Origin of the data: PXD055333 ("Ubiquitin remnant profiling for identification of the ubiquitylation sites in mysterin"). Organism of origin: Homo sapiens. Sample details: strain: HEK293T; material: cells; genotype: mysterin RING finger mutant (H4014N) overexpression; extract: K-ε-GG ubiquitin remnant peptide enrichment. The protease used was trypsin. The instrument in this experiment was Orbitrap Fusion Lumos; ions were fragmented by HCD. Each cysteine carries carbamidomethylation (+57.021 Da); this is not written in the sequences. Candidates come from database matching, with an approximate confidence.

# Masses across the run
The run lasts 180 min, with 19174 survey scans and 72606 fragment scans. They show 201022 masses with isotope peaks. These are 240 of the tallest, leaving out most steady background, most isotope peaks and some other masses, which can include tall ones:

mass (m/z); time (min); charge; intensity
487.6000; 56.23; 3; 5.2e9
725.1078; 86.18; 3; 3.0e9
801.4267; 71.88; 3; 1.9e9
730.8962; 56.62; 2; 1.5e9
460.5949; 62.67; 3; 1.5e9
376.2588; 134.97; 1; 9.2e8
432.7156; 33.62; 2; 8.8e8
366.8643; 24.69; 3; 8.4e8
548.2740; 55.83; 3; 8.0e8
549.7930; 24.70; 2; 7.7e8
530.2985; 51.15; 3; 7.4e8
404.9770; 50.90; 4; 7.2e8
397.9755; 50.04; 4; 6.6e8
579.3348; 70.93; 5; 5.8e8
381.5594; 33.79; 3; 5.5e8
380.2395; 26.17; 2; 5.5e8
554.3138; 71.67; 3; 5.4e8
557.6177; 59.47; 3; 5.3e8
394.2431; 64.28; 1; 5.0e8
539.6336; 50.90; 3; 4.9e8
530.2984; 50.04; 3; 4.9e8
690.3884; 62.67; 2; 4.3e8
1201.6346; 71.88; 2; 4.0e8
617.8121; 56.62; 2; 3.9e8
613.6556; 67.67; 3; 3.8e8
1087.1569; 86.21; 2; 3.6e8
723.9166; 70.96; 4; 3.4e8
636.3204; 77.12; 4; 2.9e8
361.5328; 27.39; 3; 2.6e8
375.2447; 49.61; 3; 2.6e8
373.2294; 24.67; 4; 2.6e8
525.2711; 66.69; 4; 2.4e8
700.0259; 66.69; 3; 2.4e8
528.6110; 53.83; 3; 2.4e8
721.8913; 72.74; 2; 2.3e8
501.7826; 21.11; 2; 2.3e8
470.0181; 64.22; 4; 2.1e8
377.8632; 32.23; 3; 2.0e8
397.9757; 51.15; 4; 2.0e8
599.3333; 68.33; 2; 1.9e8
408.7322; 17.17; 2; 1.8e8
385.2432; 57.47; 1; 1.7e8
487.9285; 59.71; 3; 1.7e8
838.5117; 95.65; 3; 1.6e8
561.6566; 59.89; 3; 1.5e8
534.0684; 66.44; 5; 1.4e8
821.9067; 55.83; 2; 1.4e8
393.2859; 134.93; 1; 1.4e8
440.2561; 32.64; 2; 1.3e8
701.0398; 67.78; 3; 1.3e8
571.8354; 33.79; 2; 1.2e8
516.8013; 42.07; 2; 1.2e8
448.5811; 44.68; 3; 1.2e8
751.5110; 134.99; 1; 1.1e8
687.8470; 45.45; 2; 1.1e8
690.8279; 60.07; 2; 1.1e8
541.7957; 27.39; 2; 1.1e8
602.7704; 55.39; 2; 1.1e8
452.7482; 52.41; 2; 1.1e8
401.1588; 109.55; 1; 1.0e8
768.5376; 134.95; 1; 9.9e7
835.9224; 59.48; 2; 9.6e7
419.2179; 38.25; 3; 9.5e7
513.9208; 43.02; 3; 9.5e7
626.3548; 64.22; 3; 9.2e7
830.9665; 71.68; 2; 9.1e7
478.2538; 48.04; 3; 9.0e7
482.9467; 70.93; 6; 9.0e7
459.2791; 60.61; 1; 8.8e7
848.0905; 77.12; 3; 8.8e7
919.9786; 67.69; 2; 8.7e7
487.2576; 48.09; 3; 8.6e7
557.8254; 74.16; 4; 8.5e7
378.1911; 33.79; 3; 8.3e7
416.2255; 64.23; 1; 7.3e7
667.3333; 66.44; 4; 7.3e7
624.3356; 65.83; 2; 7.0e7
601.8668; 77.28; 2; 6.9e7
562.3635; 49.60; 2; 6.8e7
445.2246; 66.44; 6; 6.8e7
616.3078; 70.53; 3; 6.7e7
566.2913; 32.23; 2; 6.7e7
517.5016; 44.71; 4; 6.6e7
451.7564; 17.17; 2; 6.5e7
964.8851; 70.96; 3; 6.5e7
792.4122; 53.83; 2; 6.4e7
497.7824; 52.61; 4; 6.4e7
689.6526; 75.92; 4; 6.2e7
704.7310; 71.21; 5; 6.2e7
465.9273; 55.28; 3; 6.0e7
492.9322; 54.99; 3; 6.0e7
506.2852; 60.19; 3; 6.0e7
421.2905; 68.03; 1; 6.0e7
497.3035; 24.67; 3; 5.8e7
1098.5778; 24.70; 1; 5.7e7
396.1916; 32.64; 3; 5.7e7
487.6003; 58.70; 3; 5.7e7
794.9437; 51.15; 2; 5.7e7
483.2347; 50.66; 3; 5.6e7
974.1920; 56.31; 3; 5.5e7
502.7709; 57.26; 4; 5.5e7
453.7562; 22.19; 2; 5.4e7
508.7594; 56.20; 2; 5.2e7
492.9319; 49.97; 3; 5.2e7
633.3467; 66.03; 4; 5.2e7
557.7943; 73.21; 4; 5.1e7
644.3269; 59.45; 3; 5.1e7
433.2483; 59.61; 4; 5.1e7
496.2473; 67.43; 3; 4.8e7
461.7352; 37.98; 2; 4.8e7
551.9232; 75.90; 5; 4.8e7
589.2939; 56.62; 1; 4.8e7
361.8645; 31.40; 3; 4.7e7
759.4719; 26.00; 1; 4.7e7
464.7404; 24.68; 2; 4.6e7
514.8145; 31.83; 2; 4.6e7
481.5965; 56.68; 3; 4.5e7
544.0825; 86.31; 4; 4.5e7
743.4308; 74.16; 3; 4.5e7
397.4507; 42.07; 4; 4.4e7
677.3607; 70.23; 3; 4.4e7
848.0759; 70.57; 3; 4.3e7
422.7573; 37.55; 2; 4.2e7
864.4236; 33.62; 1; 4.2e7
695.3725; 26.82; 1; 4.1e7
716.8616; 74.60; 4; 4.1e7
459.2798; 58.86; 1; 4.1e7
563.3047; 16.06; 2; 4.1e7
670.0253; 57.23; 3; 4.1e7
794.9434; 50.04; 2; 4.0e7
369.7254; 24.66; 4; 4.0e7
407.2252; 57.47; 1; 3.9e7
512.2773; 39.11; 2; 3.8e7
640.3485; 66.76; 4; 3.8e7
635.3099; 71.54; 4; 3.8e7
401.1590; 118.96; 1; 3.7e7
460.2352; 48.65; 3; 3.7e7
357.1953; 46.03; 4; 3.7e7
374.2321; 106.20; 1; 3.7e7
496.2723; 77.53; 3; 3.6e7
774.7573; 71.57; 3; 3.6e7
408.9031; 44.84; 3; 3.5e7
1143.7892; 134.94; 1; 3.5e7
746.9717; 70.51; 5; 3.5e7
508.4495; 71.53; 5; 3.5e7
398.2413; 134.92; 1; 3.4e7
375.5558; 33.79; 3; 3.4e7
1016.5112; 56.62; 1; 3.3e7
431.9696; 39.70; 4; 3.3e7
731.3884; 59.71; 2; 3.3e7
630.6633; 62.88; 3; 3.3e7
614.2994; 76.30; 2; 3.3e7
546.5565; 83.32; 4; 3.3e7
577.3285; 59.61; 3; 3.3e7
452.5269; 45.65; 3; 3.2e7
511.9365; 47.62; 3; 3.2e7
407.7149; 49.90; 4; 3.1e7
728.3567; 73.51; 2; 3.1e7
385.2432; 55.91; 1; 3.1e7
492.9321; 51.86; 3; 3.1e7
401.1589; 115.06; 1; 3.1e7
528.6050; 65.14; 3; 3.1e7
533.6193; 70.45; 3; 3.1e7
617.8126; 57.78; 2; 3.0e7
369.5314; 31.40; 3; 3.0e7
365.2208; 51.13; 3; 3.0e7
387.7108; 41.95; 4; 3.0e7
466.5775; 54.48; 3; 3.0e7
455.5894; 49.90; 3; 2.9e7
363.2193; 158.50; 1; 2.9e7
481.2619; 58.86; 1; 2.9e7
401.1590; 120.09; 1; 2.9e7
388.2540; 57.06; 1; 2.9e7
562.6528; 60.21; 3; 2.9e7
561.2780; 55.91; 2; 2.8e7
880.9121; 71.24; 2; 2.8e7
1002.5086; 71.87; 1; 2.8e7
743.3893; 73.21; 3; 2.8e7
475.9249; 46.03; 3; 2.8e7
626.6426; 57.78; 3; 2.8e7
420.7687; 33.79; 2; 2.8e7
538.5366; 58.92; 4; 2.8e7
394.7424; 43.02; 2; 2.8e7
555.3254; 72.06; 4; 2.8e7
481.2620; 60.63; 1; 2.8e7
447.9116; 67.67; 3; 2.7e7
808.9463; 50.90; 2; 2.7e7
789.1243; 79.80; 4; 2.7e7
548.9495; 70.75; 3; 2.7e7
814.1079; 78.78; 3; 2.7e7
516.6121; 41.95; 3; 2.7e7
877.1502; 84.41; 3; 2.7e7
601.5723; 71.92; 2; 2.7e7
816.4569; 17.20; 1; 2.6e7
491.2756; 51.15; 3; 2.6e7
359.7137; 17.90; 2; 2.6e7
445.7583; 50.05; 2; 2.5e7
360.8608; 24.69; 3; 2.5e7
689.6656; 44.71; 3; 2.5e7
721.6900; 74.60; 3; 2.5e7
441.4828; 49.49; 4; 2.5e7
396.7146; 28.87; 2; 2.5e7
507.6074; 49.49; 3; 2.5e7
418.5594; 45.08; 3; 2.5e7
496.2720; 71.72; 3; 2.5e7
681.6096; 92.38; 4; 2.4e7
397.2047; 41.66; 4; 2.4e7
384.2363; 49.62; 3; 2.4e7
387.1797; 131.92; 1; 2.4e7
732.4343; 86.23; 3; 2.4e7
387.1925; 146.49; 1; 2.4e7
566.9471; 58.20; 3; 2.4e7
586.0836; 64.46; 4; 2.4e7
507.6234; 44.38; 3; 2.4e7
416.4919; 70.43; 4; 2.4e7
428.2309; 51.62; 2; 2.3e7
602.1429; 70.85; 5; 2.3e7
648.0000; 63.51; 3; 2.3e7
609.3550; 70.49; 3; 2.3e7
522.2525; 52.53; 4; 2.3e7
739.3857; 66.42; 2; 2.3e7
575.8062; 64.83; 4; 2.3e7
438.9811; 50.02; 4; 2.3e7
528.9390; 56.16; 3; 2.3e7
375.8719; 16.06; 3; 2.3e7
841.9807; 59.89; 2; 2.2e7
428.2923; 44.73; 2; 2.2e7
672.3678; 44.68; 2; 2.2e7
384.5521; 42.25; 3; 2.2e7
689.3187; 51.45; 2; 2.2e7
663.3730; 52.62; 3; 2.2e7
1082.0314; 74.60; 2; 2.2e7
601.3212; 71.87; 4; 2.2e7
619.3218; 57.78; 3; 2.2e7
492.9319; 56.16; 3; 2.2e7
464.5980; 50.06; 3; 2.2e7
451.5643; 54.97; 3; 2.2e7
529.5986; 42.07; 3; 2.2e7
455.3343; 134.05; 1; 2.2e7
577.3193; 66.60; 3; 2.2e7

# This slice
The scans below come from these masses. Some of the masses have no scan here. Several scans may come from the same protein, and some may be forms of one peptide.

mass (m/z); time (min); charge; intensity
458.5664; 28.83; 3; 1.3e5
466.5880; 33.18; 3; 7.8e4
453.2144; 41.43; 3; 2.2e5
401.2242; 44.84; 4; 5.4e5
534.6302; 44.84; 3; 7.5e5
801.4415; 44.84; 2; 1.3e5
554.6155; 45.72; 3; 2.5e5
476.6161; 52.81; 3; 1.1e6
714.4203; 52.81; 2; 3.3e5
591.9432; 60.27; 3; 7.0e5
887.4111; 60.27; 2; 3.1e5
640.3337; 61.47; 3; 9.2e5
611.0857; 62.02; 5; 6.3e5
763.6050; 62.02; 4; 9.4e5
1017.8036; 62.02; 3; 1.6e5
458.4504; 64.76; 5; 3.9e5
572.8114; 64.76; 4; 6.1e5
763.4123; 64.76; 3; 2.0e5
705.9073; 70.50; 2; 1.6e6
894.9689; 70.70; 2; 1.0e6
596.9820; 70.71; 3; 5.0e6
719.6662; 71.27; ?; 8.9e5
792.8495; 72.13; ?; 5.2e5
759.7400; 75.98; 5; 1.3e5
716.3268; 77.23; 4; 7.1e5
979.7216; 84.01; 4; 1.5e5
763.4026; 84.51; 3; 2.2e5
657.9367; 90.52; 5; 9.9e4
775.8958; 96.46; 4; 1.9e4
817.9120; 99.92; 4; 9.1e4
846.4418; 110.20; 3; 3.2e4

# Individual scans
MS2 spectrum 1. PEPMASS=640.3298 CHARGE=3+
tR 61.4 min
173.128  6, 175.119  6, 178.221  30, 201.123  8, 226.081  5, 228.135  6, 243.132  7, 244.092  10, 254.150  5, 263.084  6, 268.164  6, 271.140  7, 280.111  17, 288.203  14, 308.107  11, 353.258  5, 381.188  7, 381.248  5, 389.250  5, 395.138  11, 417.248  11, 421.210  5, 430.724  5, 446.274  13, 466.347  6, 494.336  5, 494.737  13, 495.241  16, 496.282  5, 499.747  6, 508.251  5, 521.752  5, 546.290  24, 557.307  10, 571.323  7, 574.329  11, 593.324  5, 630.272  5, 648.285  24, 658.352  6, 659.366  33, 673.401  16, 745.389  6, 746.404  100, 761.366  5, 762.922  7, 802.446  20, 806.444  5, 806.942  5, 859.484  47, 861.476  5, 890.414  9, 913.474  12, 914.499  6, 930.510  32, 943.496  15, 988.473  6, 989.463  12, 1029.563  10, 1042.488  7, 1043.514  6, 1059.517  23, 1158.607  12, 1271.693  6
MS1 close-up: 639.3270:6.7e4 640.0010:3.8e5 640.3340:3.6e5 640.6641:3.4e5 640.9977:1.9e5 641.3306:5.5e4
Top hit: CFSPGVIEVQEVQGK[GG]K
Est. probability: 0.95
Lower-ranked matches: none in contention
Protein: DNA-directed RNA polymerases I and III subunit RPAC1 (POLR1C, O15160)
Fragment matches:
173.128  6 (none), 175.119  6 (none), 178.221  30 (none), 201.123  8 (none), 226.081  5 (none), 228.135  6 (none), 243.132  7 (none), 244.092  10 (none), 254.150  5 (int. PGV), 263.084  6 (none), 268.164  6 (none), 271.140  7 (none), 280.111  17 (a2), 288.203  14 (none), 308.107  11 (b2), 353.258  5 (none), 381.188  7 (none), 381.248  5 (none), 389.250  5 (y2), 395.138  11 (b3), 417.248  11 (none), 421.210  5 (none), 430.724  5 (none), 446.274  13 (y3), 466.347  6 (none), 494.336  5 (none), 494.737  13 (none), 495.241  16 (none), 496.282  5 (none), 499.747  6 (none), 508.251  5 (none), 521.752  5 (none), 546.290  24 (none), 557.307  10 (y4-NH3), 571.323  7 (none), 574.329  11 (y4), 593.324  5 (none), 630.272  5 (b6-H2O), 648.285  24 (b6), 658.352  6 (none), 659.366  33 (none), 673.401  16 (y5), 745.389  6 (none), 746.404  100 (none), 761.366  5 (b7), 762.922  7 (y13 2+), 802.446  20 (y6), 806.444  5 (y14 2+), 806.942  5 (y14 2+ 13C), 859.484  47 (none), 861.476  5 (none), 890.414  9 (b8), 913.474  12 (y7-NH3), 914.499  6 (none), 930.510  32 (y7), 943.496  15 (none), 988.473  6 (none), 989.463  12 (b9), 1029.563  10 (y8), 1042.488  7 (none), 1043.514  6 (none), 1059.517  23 (none), 1158.607  12 (y9), 1271.693  6 (y10)

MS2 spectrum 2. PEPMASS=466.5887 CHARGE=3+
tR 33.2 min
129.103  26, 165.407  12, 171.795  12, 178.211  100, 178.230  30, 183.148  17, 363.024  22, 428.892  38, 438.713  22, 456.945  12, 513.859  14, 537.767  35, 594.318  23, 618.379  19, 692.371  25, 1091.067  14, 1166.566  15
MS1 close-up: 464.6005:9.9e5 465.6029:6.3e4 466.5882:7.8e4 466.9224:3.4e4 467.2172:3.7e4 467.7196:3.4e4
Top hit: LPISASHSSK[GG]TR
Est. probability: 0.80
Lower-ranked matches: none in contention
Protein: Nuclear pore complex protein Nup98-Nup96 (NUP98, P52948), if the peptide is right
Fragment matches:
129.103  26 (none), 165.407  12 (none), 171.795  12 (none), 178.211  100 (none), 178.230  30 (none), 183.148  17 (a2), 363.024  22 (none), 428.892  38 (y11 3+), 438.713  22 (none), 456.945  12 (none), 513.859  14 (none), 537.767  35 (y9 2+), 594.318  23 (y10 2+), 618.379  19 (none), 692.371  25 (y5), 1091.067  14 (none), 1166.566  15 (none)

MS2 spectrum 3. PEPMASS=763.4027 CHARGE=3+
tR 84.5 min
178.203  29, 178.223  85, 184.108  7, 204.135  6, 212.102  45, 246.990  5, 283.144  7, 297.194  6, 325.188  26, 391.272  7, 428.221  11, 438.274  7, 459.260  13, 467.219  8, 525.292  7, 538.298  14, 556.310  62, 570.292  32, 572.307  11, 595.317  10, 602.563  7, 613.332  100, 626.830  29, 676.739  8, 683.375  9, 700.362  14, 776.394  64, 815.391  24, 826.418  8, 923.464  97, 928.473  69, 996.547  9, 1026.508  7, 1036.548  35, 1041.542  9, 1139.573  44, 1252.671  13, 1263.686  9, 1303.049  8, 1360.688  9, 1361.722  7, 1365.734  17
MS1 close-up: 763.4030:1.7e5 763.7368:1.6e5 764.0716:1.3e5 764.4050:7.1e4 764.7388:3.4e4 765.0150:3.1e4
Top hit: K[GG]SLEGADLPNLLFYGPPGTGK
Est. probability: 0.99
Lower-ranked matches: none in contention
Protein: Replication factor C subunit 4 (RFC4, P35249)
Fragment matches:
178.203  29 (none), 178.223  85 (none), 184.108  7 (int. PN-CO), 204.135  6 (y2), 212.102  45 (int. PN), 246.990  5 (none), 283.144  7 (none), 297.194  6 (none), 325.188  26 (int. LPN), 391.272  7 (none), 428.221  11 (none), 438.274  7 (int. LPNL), 459.260  13 (y5), 467.219  8 (none), 525.292  7 (none), 538.298  14 (y6-H2O), 556.310  62 (y6), 570.292  32 (b10 2+), 572.307  11 (b4), 595.317  10 (y7-H2O), 602.563  7 (none), 613.332  100 (y7), 626.830  29 (b11 2+), 676.739  8 (none), 683.375  9 (b12 2+), 700.362  14 (b6), 776.394  64 (y8), 815.391  24 (b7), 826.418  8 (none), 923.464  97 (y9), 928.473  69 (b8), 996.547  9 (none), 1026.508  7 (none), 1036.548  35 (y10), 1041.542  9 (none), 1139.573  44 (b10), 1252.671  13 (b11), 1263.686  9 (y12), 1303.049  8 (none), 1360.688  9 (none), 1361.722  7 (none), 1365.734  17 (b12)

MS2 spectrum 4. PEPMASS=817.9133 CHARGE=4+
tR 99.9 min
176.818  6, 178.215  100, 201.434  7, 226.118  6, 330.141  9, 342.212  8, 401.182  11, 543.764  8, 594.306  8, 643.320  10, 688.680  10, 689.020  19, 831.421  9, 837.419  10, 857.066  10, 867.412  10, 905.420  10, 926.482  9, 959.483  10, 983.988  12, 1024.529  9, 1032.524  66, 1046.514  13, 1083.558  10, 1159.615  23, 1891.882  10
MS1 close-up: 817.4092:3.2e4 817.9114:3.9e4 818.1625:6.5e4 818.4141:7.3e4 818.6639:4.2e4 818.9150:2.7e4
Top hit: [Gln->pyro-Glu]-QAFAK[GG]VFNTTPDDLDLHVIYDVSHNIAK
Est. probability: 0.90
Lower-ranked matches: none in contention
Protein: RNA-splicing ligase RtcB homolog (RTCB, Q9Y3I0)
Fragment matches:
176.818  6 (none), 178.215  100 (none), 201.434  7 (none), 226.118  6 (none), 330.141  9 (b3), 342.212  8 (int. K[GG]V), 401.182  11 (b4), 543.764  8 (b9-H2O 2+), 594.306  8 (b10-H2O 2+), 643.320  10 (b5), 688.680  10 (y18 3+), 689.020  19 (y18 3+ 13C), 831.421  9 (none), 837.419  10 (none), 857.066  10 (none), 867.412  10 (b22 3+), 905.420  10 (none), 926.482  9 (y16 2+), 959.483  10 (none), 983.988  12 (y17 2+), 1024.529  9 (none), 1032.524  66 (y18 2+), 1046.514  13 (y9), 1083.558  10 (none), 1159.615  23 (y10), 1891.882  10 (none)

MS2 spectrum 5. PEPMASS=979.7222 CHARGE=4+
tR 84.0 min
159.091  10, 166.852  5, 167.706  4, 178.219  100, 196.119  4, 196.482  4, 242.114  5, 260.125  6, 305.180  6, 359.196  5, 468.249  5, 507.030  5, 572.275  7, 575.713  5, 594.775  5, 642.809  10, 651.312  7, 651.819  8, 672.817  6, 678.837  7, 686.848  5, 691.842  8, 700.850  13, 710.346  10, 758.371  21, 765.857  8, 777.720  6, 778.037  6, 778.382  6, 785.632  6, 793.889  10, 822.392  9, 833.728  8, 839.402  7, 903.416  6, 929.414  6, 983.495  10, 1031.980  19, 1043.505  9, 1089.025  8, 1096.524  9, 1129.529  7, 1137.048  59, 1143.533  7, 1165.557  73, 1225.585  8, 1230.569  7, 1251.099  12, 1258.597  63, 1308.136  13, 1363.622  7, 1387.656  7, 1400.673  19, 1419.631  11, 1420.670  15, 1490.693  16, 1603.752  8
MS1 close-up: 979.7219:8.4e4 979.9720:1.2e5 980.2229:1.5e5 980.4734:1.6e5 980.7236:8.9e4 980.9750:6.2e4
Top hit: IPCNDSK[GG]ITSAVWGPLGECIIAGHESGELNQYSAK
Est. probability: 0.90
Lower-ranked matches: none in contention
Protein: Eukaryotic translation initiation factor 3 subunit I (EIF3I, Q13347)
Fragment matches:
159.091  10 (imm. W), 166.852  5 (none), 167.706  4 (none), 178.219  100 (none), 196.119  4 (none), 196.482  4 (none), 242.114  5 (int. TSA-H2O), 260.125  6 (int. TSA), 305.180  6 (y3), 359.196  5 (none), 468.249  5 (y4), 507.030  5 (none), 572.275  7 (b9 2+), 575.713  5 (none), 594.775  5 (none), 642.809  10 (b11-NH3 2+), 651.312  7 (b11 2+), 651.819  8 (b11 2+ 13C), 672.817  6 (y12-H2O 2+), 678.837  7 (none), 686.848  5 (none), 691.842  8 (b12-H2O 2+), 700.850  13 (b12 2+), 710.346  10 (y6), 758.371  21 (y21 3+), 765.857  8 (none), 777.720  6 (none), 778.037  6 (none), 778.382  6 (none), 785.632  6 (none), 793.889  10 (b13 2+), 822.392  9 (b14 2+), 833.728  8 (none), 839.402  7 (y23 3+), 903.416  6 (none), 929.414  6 (b7), 983.495  10 (none), 1031.980  19 (y19 2+), 1043.505  9 (none), 1089.025  8 (none), 1096.524  9 (y10), 1129.529  7 (none), 1137.048  59 (y21 2+), 1143.533  7 (b9), 1165.557  73 (y22 2+), 1225.585  8 (y11), 1230.569  7 (b10), 1251.099  12 (none), 1258.597  63 (y23 2+), 1308.136  13 (y24 2+), 1363.622  7 (none), 1387.656  7 (none), 1400.673  19 (b12), 1419.631  11 (y13), 1420.670  15 (none), 1490.693  16 (y14), 1603.752  8 (y15)

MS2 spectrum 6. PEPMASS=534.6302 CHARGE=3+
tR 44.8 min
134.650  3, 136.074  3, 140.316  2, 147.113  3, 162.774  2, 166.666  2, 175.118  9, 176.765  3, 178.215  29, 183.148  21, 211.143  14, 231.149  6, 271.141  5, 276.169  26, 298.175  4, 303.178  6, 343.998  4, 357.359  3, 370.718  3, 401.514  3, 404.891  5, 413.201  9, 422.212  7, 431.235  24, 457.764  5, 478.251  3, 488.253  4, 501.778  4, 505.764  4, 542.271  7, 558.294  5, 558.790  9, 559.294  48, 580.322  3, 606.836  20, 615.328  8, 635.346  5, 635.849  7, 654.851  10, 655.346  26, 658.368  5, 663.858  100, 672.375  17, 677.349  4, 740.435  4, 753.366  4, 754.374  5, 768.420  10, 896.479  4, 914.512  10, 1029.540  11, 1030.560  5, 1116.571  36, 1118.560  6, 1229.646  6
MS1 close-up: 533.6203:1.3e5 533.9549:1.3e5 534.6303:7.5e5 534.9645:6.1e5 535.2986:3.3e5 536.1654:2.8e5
Top hit: FKPLSDK[GG]IQQQR
Est. probability: 0.99
Lower-ranked matches: none in contention
Protein: Replication factor C subunit 4 (RFC4, P35249)
Fragment matches:
134.650  3 (none), 136.074  3 (none), 140.316  2 (none), 147.113  3 (none), 162.774  2 (none), 166.666  2 (none), 175.118  9 (y1), 176.765  3 (none), 178.215  29 (none), 183.148  21 (int. PL-CO), 211.143  14 (int. PL), 231.149  6 (none), 271.141  5 (none), 276.169  26 (b2), 298.175  4 (int. PLS), 303.178  6 (y2), 343.998  4 (none), 357.359  3 (none), 370.718  3 (none), 401.514  3 (none), 404.891  5 (none), 413.201  9 (int. PLSD), 422.212  7 (none), 431.235  24 (y3), 457.764  5 (y6 2+), 478.251  3 (none), 488.253  4 (none), 501.778  4 (none), 505.764  4 (none), 542.271  7 (y4-NH3), 558.294  5 (none), 558.790  9 (y8 2+), 559.294  48 (y4), 580.322  3 (none), 606.836  20 (none), 615.328  8 (y9 2+), 635.346  5 (none), 635.849  7 (none), 654.851  10 (y10-H2O 2+), 655.346  26 (y5-NH3), 658.368  5 (none), 663.858  100 (y10 2+), 672.375  17 (y5), 677.349  4 (none), 740.435  4 (none), 753.366  4 (none), 754.374  5 (none), 768.420  10 (int. PLSDK[GG]I), 896.479  4 (none), 914.512  10 (y6), 1029.540  11 (y7), 1030.560  5 (none), 1116.571  36 (y8), 1118.560  6 (none), 1229.646  6 (y9)

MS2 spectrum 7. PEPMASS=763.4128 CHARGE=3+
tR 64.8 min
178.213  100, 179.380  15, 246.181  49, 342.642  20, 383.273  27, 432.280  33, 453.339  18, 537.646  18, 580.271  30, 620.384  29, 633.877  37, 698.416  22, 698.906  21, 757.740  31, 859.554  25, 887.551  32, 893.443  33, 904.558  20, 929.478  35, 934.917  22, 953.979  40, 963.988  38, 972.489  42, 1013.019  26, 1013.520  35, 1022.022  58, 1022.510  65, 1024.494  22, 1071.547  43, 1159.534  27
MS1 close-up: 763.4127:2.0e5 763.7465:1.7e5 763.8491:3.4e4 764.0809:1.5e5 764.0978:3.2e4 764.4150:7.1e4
Top hit: IIRPFFLK[GG]HESQMDSVVK
Est. probability: 0.99
Lower-ranked matches: none in contention
Protein: Receptor expression-enhancing protein 5 (REEP5, Q00765)
Fragment matches:
178.213  100 (none), 179.380  15 (none), 246.181  49 (y2), 342.642  20 (none), 383.273  27 (b3), 432.280  33 (y4), 453.339  18 (none), 537.646  18 (none), 580.271  30 (y10 2+), 620.384  29 (none), 633.877  37 (b9 2+), 698.416  22 (none), 698.906  21 (none), 757.740  31 (p-NH3 3+), 859.554  25 (a7), 887.551  32 (b7), 893.443  33 (y8), 904.558  20 (none), 929.478  35 (none), 934.917  22 (none), 953.979  40 (none), 963.988  38 (b15-NH3 2+), 972.489  42 (b15 2+), 1013.019  26 (b16-H2O 2+), 1013.520  35 (b16-NH3 2+), 1022.022  58 (b16 2+), 1022.510  65 (y16-H2O 2+), 1024.494  22 (none), 1071.547  43 (b17 2+), 1159.534  27 (y10)

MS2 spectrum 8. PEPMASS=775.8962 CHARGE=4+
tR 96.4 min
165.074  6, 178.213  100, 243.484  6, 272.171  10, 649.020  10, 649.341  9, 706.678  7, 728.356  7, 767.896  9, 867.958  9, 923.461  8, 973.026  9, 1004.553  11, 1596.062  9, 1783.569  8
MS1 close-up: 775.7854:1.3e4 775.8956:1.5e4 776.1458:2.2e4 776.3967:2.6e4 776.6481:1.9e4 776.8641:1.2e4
Top hit: YK[GG]YSAVDTNPLSLYVMHPFWNTIVK
Est. probability: 0.60
Lower-ranked matches: none in contention
Protein: Ethanolaminephosphotransferase 1 (SELENOI, Q9C0D9), if the peptide is right
Fragment matches:
165.074  6 (none), 178.213  100 (none), 243.484  6 (none), 272.171  10 (none), 649.020  10 (y16 3+), 649.341  9 (none), 706.678  7 (none), 728.356  7 (none), 767.896  9 (y12 2+), 867.958  9 (y14 2+), 923.461  8 (none), 973.026  9 (y16 2+), 1004.553  11 (y8), 1596.062  9 (none), 1783.569  8 (none)

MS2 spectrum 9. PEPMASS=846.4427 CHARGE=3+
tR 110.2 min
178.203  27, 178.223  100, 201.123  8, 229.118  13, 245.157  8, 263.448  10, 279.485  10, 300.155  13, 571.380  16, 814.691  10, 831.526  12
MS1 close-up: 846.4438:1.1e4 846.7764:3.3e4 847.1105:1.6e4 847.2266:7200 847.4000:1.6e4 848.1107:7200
Top hit: LDALEWESCFNK[GG]VLFPLLTK
Est. probability: 0.60
Lower-ranked matches: none in contention
Protein: Golgi-specific brefeldin A-resistance guanine nucleotide exchange factor 1 (GBF1, Q92538), if the peptide is right
Fragment matches:
178.203  27 (none), 178.223  100 (none), 201.123  8 (a2), 229.118  13 (b2), 245.157  8 (none), 263.448  10 (none), 279.485  10 (none), 300.155  13 (b3), 571.380  16 (y5), 814.691  10 (none), 831.526  12 (y7)

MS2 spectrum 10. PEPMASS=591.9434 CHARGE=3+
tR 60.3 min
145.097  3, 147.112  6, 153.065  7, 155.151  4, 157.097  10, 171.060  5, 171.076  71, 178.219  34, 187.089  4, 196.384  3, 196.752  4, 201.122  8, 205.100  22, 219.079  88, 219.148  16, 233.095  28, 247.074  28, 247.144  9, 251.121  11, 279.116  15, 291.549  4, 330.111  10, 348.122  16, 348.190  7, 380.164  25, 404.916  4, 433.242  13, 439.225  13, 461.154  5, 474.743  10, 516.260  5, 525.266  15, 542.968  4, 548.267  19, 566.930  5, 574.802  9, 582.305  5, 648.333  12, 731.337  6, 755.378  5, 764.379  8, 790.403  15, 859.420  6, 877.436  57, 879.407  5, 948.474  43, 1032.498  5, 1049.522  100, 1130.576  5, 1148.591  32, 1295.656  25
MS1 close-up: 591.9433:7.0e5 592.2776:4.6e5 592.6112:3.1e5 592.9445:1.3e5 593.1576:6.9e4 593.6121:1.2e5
Top hit: DMTMFVTASK[GG]DNTAK
Est. probability: 0.99
Lower-ranked matches: none in contention
Protein: Eukaryotic translation initiation factor 3 subunit I (EIF3I, Q13347)
Fragment matches:
145.097  3 (none), 147.112  6 (y1), 153.065  7 (none), 155.151  4 (none), 157.097  10 (none), 171.060  5 (none), 171.076  71 (none), 178.219  34 (none), 187.089  4 (none), 196.384  3 (none), 196.752  4 (none), 201.122  8 (y2-NH3), 205.100  22 (int. MT-CO), 219.079  88 (a2), 219.148  16 (int. FV-CO), 233.095  28 (int. MT), 247.074  28 (b2), 247.144  9 (int. FV), 251.121  11 (int. MF-CO), 279.116  15 (int. MF), 291.549  4 (none), 330.111  10 (b3-H2O), 348.122  16 (b3), 348.190  7 (int. FVT), 380.164  25 (int. TMF), 404.916  4 (none), 433.242  13 (y4), 439.225  13 (y7 2+), 461.154  5 (b4-H2O), 474.743  10 (y8 2+), 516.260  5 (y9-H2O 2+), 525.266  15 (y9 2+), 542.968  4 (none), 548.267  19 (y5), 566.930  5 (none), 574.802  9 (y10 2+), 582.305  5 (none), 648.333  12 (y11 2+), 731.337  6 (none), 755.378  5 (y13-H2O 2+), 764.379  8 (y13 2+), 790.403  15 (y6), 859.420  6 (y7-H2O), 877.436  57 (y7), 879.407  5 (none), 948.474  43 (y8), 1032.498  5 (y9-NH3), 1049.522  100 (y9), 1130.576  5 (y10-H2O), 1148.591  32 (y10), 1295.656  25 (y11)

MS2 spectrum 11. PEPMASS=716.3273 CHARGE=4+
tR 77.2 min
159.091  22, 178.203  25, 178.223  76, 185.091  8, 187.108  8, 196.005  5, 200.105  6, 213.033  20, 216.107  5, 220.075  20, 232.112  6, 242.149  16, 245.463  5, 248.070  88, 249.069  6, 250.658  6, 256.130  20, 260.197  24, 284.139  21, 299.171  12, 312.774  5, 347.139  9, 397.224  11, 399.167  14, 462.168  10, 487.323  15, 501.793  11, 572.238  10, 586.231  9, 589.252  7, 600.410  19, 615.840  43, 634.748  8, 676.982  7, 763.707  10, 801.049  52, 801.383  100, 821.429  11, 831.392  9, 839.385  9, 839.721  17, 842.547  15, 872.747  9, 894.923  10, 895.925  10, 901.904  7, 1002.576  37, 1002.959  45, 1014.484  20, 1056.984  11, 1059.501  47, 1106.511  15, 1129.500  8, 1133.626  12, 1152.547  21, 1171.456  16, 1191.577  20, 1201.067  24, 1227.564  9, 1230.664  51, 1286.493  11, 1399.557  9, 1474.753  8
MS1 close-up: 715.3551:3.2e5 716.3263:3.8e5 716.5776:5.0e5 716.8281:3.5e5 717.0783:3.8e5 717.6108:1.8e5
Top hit: SCVDPWLSEHCTCPMCK[GG]LNILK
Est. probability: 0.99
Lower-ranked matches: none in contention
Protein: E3 ubiquitin-protein ligase RNF130 (RNF130, Q86XS8)
Fragment matches:
159.091  22 (imm. W), 178.203  25 (none), 178.223  76 (none), 185.091  8 (none), 187.108  8 (none), 196.005  5 (none), 200.105  6 (none), 213.033  20 (none), 216.107  5 (none), 220.075  20 (a2), 232.112  6 (none), 242.149  16 (none), 245.463  5 (none), 248.070  88 (b2), 249.069  6 (none), 250.658  6 (none), 256.130  20 (none), 260.197  24 (y2), 284.139  21 (int. PW), 299.171  12 (none), 312.774  5 (none), 347.139  9 (b3), 397.224  11 (int. PWL), 399.167  14 (int. DPW), 462.168  10 (b4), 487.323  15 (y4), 501.793  11 (y7 2+), 572.238  10 (none), 586.231  9 (none), 589.252  7 (none), 600.410  19 (y5), 615.840  43 (y9 2+), 634.748  8 (none), 676.982  7 (none), 763.707  10 (none), 801.049  52 (y18 3+), 801.383  100 (y18 3+ 13C), 821.429  11 (none), 831.392  9 (none), 839.385  9 (y19 3+), 839.721  17 (y19 3+ 13C), 842.547  15 (y6), 872.747  9 (none), 894.923  10 (y13 2+), 895.925  10 (none), 901.904  7 (none), 1002.576  37 (y7), 1002.959  45 (y15 2+), 1014.484  20 (none), 1056.984  11 (none), 1059.501  47 (y16 2+), 1106.511  15 (none), 1129.500  8 (none), 1133.626  12 (y8), 1152.547  21 (y17 2+), 1171.456  16 (none), 1191.577  20 (none), 1201.067  24 (y18 2+), 1227.564  9 (none), 1230.664  51 (y9), 1286.493  11 (none), 1399.557  9 (none), 1474.753  8 (none)

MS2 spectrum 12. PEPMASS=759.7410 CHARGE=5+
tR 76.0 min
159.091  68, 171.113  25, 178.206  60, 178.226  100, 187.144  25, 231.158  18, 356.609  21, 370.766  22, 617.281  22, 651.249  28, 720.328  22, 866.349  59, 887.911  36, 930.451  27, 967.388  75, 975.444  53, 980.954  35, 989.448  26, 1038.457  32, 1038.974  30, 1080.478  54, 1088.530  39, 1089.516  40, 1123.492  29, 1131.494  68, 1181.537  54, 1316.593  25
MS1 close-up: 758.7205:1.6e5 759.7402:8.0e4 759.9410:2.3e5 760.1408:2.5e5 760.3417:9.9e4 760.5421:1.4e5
Top hit: LGTYMGHTGAVWCVDADWDTK[GG]HVLTGSADNSCR
Est. probability: 0.90
Lower-ranked matches: none in contention
Protein: Eukaryotic translation initiation factor 3 subunit I (EIF3I, Q13347)
Fragment matches:
159.091  68 (imm. W), 171.113  25 (b2), 178.206  60 (none), 178.226  100 (none), 187.144  25 (none), 231.158  18 (none), 356.609  21 (none), 370.766  22 (none), 617.281  22 (none), 651.249  28 (y5), 720.328  22 (none), 866.349  59 (y8), 887.911  36 (y15 2+), 930.451  27 (none), 967.388  75 (y9), 975.444  53 (none), 980.954  35 (y16 2+), 989.448  26 (b10), 1038.457  32 (y17 2+), 1038.974  30 (none), 1080.478  54 (y10), 1088.530  39 (b11), 1089.516  40 (none), 1123.492  29 (none), 1131.494  68 (y19 2+), 1181.537  54 (none), 1316.593  25 (y12)

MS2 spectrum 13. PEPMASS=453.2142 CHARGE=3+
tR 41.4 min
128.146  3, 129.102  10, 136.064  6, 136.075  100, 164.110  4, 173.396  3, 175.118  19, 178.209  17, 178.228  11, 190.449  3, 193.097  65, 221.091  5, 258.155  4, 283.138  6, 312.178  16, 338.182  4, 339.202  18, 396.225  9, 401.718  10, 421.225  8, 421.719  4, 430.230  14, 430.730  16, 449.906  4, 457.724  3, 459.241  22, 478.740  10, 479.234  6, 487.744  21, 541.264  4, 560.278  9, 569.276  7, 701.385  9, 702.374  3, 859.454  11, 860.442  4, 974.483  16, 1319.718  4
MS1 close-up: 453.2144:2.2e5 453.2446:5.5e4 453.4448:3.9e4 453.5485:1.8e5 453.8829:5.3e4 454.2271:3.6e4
Top hit: none found

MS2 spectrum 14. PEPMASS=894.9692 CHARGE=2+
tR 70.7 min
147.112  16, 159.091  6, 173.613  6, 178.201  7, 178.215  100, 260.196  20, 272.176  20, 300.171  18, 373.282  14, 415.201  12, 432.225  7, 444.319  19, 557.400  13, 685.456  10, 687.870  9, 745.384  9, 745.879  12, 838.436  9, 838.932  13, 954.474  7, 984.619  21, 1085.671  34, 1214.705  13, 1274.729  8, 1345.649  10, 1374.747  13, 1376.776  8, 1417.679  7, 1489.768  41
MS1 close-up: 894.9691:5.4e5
Top hit: LWDCETGK[GG]QLALLK
Est. probability: 0.99
Lower-ranked matches: none in contention
Protein: Eukaryotic translation initiation factor 3 subunit I (EIF3I, Q13347)
Fragment matches:
147.112  16 (y1), 159.091  6 (imm. W), 173.613  6 (none), 178.201  7 (none), 178.215  100 (none), 260.196  20 (y2), 272.176  20 (a2), 300.171  18 (b2), 373.282  14 (y3), 415.201  12 (b3), 432.225  7 (none), 444.319  19 (y4), 557.400  13 (y5), 685.456  10 (y6), 687.870  9 (y11 2+), 745.384  9 (y12 2+), 745.879  12 (y12 2+ 13C), 838.436  9 (y13 2+), 838.932  13 (y13 2+ 13C), 954.474  7 (none), 984.619  21 (y8), 1085.671  34 (y9), 1214.705  13 (y10), 1274.729  8 (none), 1345.649  10 (none), 1374.747  13 (y11), 1376.776  8 (none), 1417.679  7 (none), 1489.768  41 (y12)

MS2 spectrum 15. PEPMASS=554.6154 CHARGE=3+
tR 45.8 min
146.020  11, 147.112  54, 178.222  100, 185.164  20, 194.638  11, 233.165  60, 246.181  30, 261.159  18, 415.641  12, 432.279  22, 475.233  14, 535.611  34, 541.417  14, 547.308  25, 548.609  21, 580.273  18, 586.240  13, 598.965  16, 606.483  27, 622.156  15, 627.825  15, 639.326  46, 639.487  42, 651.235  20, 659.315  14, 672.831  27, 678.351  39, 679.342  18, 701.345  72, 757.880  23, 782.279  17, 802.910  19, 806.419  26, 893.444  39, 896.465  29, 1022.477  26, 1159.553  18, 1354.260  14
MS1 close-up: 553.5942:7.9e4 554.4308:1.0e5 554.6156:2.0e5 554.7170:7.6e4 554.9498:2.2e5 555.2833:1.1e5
Against scan 7, this peptide measures about 626.39 Da lighter. Shared peaks include scan 7's y2, y4, y8, y10 and y10 2+. Shifted by that mass: scan 7's b7 to 261.159 (b2 here).
Top hit: FLK[GG]HESQMDSVVK
Est. probability: 0.99
Lower-ranked matches: none in contention
Protein: Receptor expression-enhancing protein 5 (REEP5, Q00765)
Fragment matches:
146.020  11 (none), 147.112  54 (y1), 178.222  100 (none), 185.164  20 (none), 194.638  11 (none), 233.165  60 (a2), 246.181  30 (y2), 261.159  18 (b2), 415.641  12 (none), 432.279  22 (y4), 475.233  14 (none), 535.611  34 (none), 541.417  14 (none), 547.308  25 (y5), 548.609  21 (p-H2O 3+), 580.273  18 (y10 2+), 586.240  13 (none), 598.965  16 (none), 606.483  27 (none), 622.156  15 (none), 627.825  15 (none), 639.326  46 (none), 639.487  42 (none), 651.235  20 (none), 659.315  14 (none), 672.831  27 (none), 678.351  39 (y6), 679.342  18 (none), 701.345  72 (y11 2+), 757.880  23 (y12 2+), 782.279  17 (none), 802.910  19 (none), 806.419  26 (y7), 893.444  39 (y8), 896.465  29 (none), 1022.477  26 (y9), 1159.553  18 (y10), 1354.260  14 (none)

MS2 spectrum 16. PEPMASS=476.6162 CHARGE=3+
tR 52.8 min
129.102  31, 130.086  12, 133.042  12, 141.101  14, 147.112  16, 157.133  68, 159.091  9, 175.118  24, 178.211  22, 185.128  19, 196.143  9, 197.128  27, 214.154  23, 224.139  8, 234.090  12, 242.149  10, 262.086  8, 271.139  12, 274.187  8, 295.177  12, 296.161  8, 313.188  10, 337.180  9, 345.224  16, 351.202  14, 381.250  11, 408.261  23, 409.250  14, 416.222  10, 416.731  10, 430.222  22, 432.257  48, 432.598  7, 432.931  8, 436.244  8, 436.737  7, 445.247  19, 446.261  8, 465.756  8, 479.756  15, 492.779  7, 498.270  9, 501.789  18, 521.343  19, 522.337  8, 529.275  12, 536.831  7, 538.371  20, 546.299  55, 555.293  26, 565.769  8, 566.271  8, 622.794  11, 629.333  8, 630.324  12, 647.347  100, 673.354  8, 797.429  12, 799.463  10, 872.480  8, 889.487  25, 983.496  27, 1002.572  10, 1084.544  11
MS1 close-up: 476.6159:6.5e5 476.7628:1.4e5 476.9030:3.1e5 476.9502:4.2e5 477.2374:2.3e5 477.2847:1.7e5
Top hit: QLALLK[GG]TNSAVR
Est. probability: 0.99
Lower-ranked matches: none in contention
Protein: Eukaryotic translation initiation factor 3 subunit I (EIF3I, Q13347)
Fragment matches:
129.102  31 (none), 130.086  12 (none), 133.042  12 (none), 141.101  14 (none), 147.112  16 (none), 157.133  68 (int. LA-CO), 159.091  9 (none), 175.118  24 (y1), 178.211  22 (none), 185.128  19 (int. LA), 196.143  9 (none), 197.128  27 (none), 214.154  23 (a2), 224.139  8 (b2-H2O), 234.090  12 (none), 242.149  10 (b2), 262.086  8 (none), 271.139  12 (none), 274.187  8 (y2), 295.177  12 (b3-H2O), 296.161  8 (b3-NH3), 313.188  10 (b3), 337.180  9 (none), 345.224  16 (y3), 351.202  14 (none), 381.250  11 (none), 408.261  23 (b4-H2O), 409.250  14 (b4-NH3), 416.222  10 (none), 416.731  10 (none), 430.222  22 (none), 432.257  48 (y4), 432.598  7 (none), 432.931  8 (none), 436.244  8 (y7-H2O 2+), 436.737  7 (y7-NH3 2+), 445.247  19 (y7 2+), 446.261  8 (none), 465.756  8 (none), 479.756  15 (none), 492.779  7 (y8-H2O 2+), 498.270  9 (none), 501.789  18 (y8 2+), 521.343  19 (b5-H2O), 522.337  8 (none), 529.275  12 (y5-NH3), 536.831  7 (none), 538.371  20 (none), 546.299  55 (y5), 555.293  26 (none), 565.769  8 (none), 566.271  8 (none), 622.794  11 (none), 629.333  8 (y6-H2O), 630.324  12 (y6-NH3), 647.347  100 (y6), 673.354  8 (none), 797.429  12 (none), 799.463  10 (none), 872.480  8 (none), 889.487  25 (y7), 983.496  27 (none), 1002.572  10 (y8), 1084.544  11 (none)

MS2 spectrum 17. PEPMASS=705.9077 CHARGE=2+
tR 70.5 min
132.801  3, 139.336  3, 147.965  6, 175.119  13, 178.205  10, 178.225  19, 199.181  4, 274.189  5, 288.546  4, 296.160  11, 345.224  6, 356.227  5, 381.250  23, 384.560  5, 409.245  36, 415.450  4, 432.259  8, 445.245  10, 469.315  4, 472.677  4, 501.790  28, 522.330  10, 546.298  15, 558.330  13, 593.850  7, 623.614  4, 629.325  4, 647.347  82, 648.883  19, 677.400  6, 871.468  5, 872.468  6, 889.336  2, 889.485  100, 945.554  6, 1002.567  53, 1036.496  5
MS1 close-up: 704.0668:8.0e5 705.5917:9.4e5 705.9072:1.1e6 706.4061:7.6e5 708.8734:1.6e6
Relative to scan 16, this peptide measures about 17.03 Da lighter. The peaks in common include scan 16's y3, y4, y5, y6, y7, y7 2+, y8 and y8 2+. Moved by the same mass: that scan's b3 to 296.160.
Top hit: [Gln->pyro-Glu]-QLALLK[GG]TNSAVR
Est. probability: 0.99
Lower-ranked matches: none in contention
Protein: Eukaryotic translation initiation factor 3 subunit I (EIF3I, Q13347)
Fragment matches:
132.801  3 (none), 139.336  3 (none), 147.965  6 (none), 175.119  13 (y1), 178.205  10 (none), 178.225  19 (none), 199.181  4 (none), 274.189  5 (y2), 288.546  4 (none), 296.160  11 (b3), 345.224  6 (y3), 356.227  5 (int. LK[GG]), 381.250  23 (a4), 384.560  5 (none), 409.245  36 (b4), 415.450  4 (none), 432.259  8 (y4), 445.245  10 (y7 2+), 469.315  4 (int. LLK[GG]), 472.677  4 (none), 501.790  28 (y8 2+), 522.330  10 (b5), 546.298  15 (y5), 558.330  13 (y9 2+), 593.850  7 (y10 2+), 623.614  4 (none), 629.325  4 (none), 647.347  82 (y6), 648.883  19 (none), 677.400  6 (none), 871.468  5 (y7-H2O), 872.468  6 (y7-NH3), 889.336  2 (none), 889.485  100 (y7), 945.554  6 (none), 1002.567  53 (y8), 1036.496  5 (none)

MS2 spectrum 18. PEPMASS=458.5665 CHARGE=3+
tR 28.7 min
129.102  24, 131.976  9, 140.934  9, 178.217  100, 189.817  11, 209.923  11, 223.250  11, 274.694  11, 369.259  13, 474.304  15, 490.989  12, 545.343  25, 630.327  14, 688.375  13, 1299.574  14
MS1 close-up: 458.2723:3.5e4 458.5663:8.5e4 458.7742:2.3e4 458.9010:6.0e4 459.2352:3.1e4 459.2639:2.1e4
Top hit: no reliable match

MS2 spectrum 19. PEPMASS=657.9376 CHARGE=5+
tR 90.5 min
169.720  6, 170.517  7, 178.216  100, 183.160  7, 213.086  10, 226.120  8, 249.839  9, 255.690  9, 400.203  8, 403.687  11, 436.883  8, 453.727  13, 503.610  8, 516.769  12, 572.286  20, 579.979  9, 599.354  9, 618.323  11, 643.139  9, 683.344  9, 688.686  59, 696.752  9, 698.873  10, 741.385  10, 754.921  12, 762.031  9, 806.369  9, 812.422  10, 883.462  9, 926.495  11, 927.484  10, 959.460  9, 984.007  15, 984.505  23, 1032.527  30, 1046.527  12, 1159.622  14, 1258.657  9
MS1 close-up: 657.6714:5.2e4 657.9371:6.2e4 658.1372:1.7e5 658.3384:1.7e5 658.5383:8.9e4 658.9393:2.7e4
Against scan 4, this peptide measures about 17.03 Da heavier. The peaks in common include that scan's y9, y10, y16 2+, y17 2+, y18 2+ and y18 3+.
Top hit: QAFAK[GG]VFNTTPDDLDLHVIYDVSHNIAK
Est. probability: 0.90
Lower-ranked matches: none in contention
Protein: RNA-splicing ligase RtcB homolog (RTCB, Q9Y3I0)
Fragment matches:
169.720  6 (none), 170.517  7 (none), 178.216  100 (none), 183.160  7 (none), 213.086  10 (none), 226.120  8 (none), 249.839  9 (none), 255.690  9 (none), 400.203  8 (b4-H2O), 403.687  11 (none), 436.883  8 (none), 453.727  13 (none), 503.610  8 (y13 3+), 516.769  12 (none), 572.286  20 (none), 579.979  9 (none), 599.354  9 (none), 618.323  11 (none), 643.139  9 (none), 683.344  9 (none), 688.686  59 (y18 3+), 696.752  9 (none), 698.873  10 (none), 741.385  10 (none), 754.921  12 (y13 2+), 762.031  9 (none), 806.369  9 (none), 812.422  10 (y14 2+), 883.462  9 (y8), 926.495  11 (y16 2+), 927.484  10 (none), 959.460  9 (none), 984.007  15 (y17 2+), 984.505  23 (y17 2+ 13C), 1032.527  30 (y18 2+), 1046.527  12 (y9), 1159.622  14 (y10), 1258.657  9 (y11)

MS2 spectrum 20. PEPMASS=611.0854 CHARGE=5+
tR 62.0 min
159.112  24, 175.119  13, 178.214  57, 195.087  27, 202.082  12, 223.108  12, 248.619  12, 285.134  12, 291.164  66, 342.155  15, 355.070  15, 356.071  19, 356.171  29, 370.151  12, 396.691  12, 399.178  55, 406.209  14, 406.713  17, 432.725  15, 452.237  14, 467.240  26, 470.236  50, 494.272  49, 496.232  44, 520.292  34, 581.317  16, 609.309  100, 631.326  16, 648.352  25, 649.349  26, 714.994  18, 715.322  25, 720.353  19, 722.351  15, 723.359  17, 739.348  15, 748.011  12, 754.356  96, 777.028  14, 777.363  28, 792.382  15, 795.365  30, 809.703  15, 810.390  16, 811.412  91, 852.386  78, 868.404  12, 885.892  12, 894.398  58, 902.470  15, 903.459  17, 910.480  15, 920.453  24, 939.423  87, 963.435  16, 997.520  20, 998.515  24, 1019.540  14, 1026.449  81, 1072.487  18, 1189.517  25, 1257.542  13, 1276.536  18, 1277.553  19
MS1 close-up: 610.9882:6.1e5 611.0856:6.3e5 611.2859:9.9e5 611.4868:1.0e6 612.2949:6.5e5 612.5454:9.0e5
Top hit: GHFGPINSVAFHPDGK[GG]SYSSGGEDGYVR
Est. probability: 0.99
Lower-ranked matches: none in contention
Protein: Eukaryotic translation initiation factor 3 subunit I (EIF3I, Q13347)
Fragment matches:
159.112  24 (none), 175.119  13 (y1), 178.214  57 (none), 195.087  27 (b2), 202.082  12 (int. NS), 223.108  12 (none), 248.619  12 (b5 2+), 285.134  12 (int. HF), 291.164  66 (none), 342.155  15 (b3), 355.070  15 (none), 356.071  19 (none), 356.171  29 (int. AFH), 370.151  12 (none), 396.691  12 (b8-H2O 2+), 399.178  55 (b4), 406.209  14 (none), 406.713  17 (none), 432.725  15 (none), 452.237  14 (none), 467.240  26 (none), 470.236  50 (none), 494.272  49 (y4), 496.232  44 (b5), 520.292  34 (none), 581.317  16 (a6), 609.309  100 (b6), 631.326  16 (none), 648.352  25 (none), 649.349  26 (none), 714.994  18 (y19 3+), 715.322  25 (y19 3+ 13C), 720.353  19 (none), 722.351  15 (none), 723.359  17 (b7), 739.348  15 (none), 748.011  12 (y20 3+), 754.356  96 (none), 777.028  14 (y21 3+), 777.363  28 (y7-H2O), 792.382  15 (b8-H2O), 795.365  30 (y7), 809.703  15 (none), 810.390  16 (b8), 811.412  91 (none), 852.386  78 (y8), 868.404  12 (none), 885.892  12 (y16-NH3 2+), 894.398  58 (y16 2+), 902.470  15 (none), 903.459  17 (none), 910.480  15 (none), 920.453  24 (none), 939.423  87 (y9), 963.435  16 (none), 997.520  20 (none), 998.515  24 (none), 1019.540  14 (none), 1026.449  81 (y10), 1072.487  18 (none), 1189.517  25 (y11), 1257.542  13 (none), 1276.536  18 (y12), 1277.553  19 (none)

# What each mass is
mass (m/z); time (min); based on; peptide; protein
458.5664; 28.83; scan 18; unknown; -
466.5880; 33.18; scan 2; LPISASHSSK[GG]TR (uncertain); NUP98, if the peptide is right
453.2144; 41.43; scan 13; unknown; -
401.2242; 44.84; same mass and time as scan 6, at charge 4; FKPLSDK[GG]IQQQR; RFC4
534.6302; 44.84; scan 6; FKPLSDK[GG]IQQQR; RFC4
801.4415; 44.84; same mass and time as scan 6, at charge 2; FKPLSDK[GG]IQQQR; RFC4
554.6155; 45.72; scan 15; FLK[GG]HESQMDSVVK; REEP5
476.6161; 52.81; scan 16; QLALLK[GG]TNSAVR; EIF3I
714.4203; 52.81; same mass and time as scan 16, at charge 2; QLALLK[GG]TNSAVR; EIF3I
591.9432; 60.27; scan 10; DMTMFVTASK[GG]DNTAK; EIF3I
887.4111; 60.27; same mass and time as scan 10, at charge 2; DMTMFVTASK[GG]DNTAK; EIF3I
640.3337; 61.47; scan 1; CFSPGVIEVQEVQGK[GG]K; POLR1C
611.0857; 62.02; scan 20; GHFGPINSVAFHPDGK[GG]SYSSGGEDGYVR; EIF3I
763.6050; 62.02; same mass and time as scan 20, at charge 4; GHFGPINSVAFHPDGK[GG]SYSSGGEDGYVR; EIF3I
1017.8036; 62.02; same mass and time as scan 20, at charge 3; GHFGPINSVAFHPDGK[GG]SYSSGGEDGYVR; EIF3I
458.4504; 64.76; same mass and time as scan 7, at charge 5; IIRPFFLK[GG]HESQMDSVVK; REEP5
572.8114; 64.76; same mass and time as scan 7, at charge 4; IIRPFFLK[GG]HESQMDSVVK; REEP5
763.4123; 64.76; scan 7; IIRPFFLK[GG]HESQMDSVVK; REEP5
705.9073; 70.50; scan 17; [Gln->pyro-Glu]-QLALLK[GG]TNSAVR; EIF3I
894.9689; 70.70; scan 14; LWDCETGK[GG]QLALLK; EIF3I
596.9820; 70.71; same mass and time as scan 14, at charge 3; LWDCETGK[GG]QLALLK; EIF3I
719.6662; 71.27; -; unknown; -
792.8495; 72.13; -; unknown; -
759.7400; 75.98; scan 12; LGTYMGHTGAVWCVDADWDTK[GG]HVLTGSADNSCR; EIF3I
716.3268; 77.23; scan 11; SCVDPWLSEHCTCPMCK[GG]LNILK; RNF130
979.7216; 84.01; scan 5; IPCNDSK[GG]ITSAVWGPLGECIIAGHESGELNQYSAK; EIF3I
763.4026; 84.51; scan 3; K[GG]SLEGADLPNLLFYGPPGTGK; RFC4
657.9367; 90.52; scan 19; QAFAK[GG]VFNTTPDDLDLHVIYDVSHNIAK; RTCB
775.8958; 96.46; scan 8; YK[GG]YSAVDTNPLSLYVMHPFWNTIVK (uncertain); SELENOI, if the peptide is right
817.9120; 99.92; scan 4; [Gln->pyro-Glu]-QAFAK[GG]VFNTTPDDLDLHVIYDVSHNIAK; RTCB
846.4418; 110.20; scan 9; LDALEWESCFNK[GG]VLFPLLTK (uncertain); GBF1, if the peptide is right

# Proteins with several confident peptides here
- Scans 3 and 6: 2 peptides of Replication factor C subunit 4 (RFC4, P35249). These scans cover residues 64-84 and 199-210 of its 363 residues.
- Scans 5, 10, 12, 14, 16, 17 and 20: 6 peptides of Eukaryotic translation initiation factor 3 subunit I (EIF3I, Q13347). These scans cover residues 45-97, 142-176, 199-213 and 283-310 of its 325 residues.
- Scans 7 and 15: 2 peptides of Receptor expression-enhancing protein 5 (REEP5, Q00765). These scans cover residues 140-157 of its 189 residues.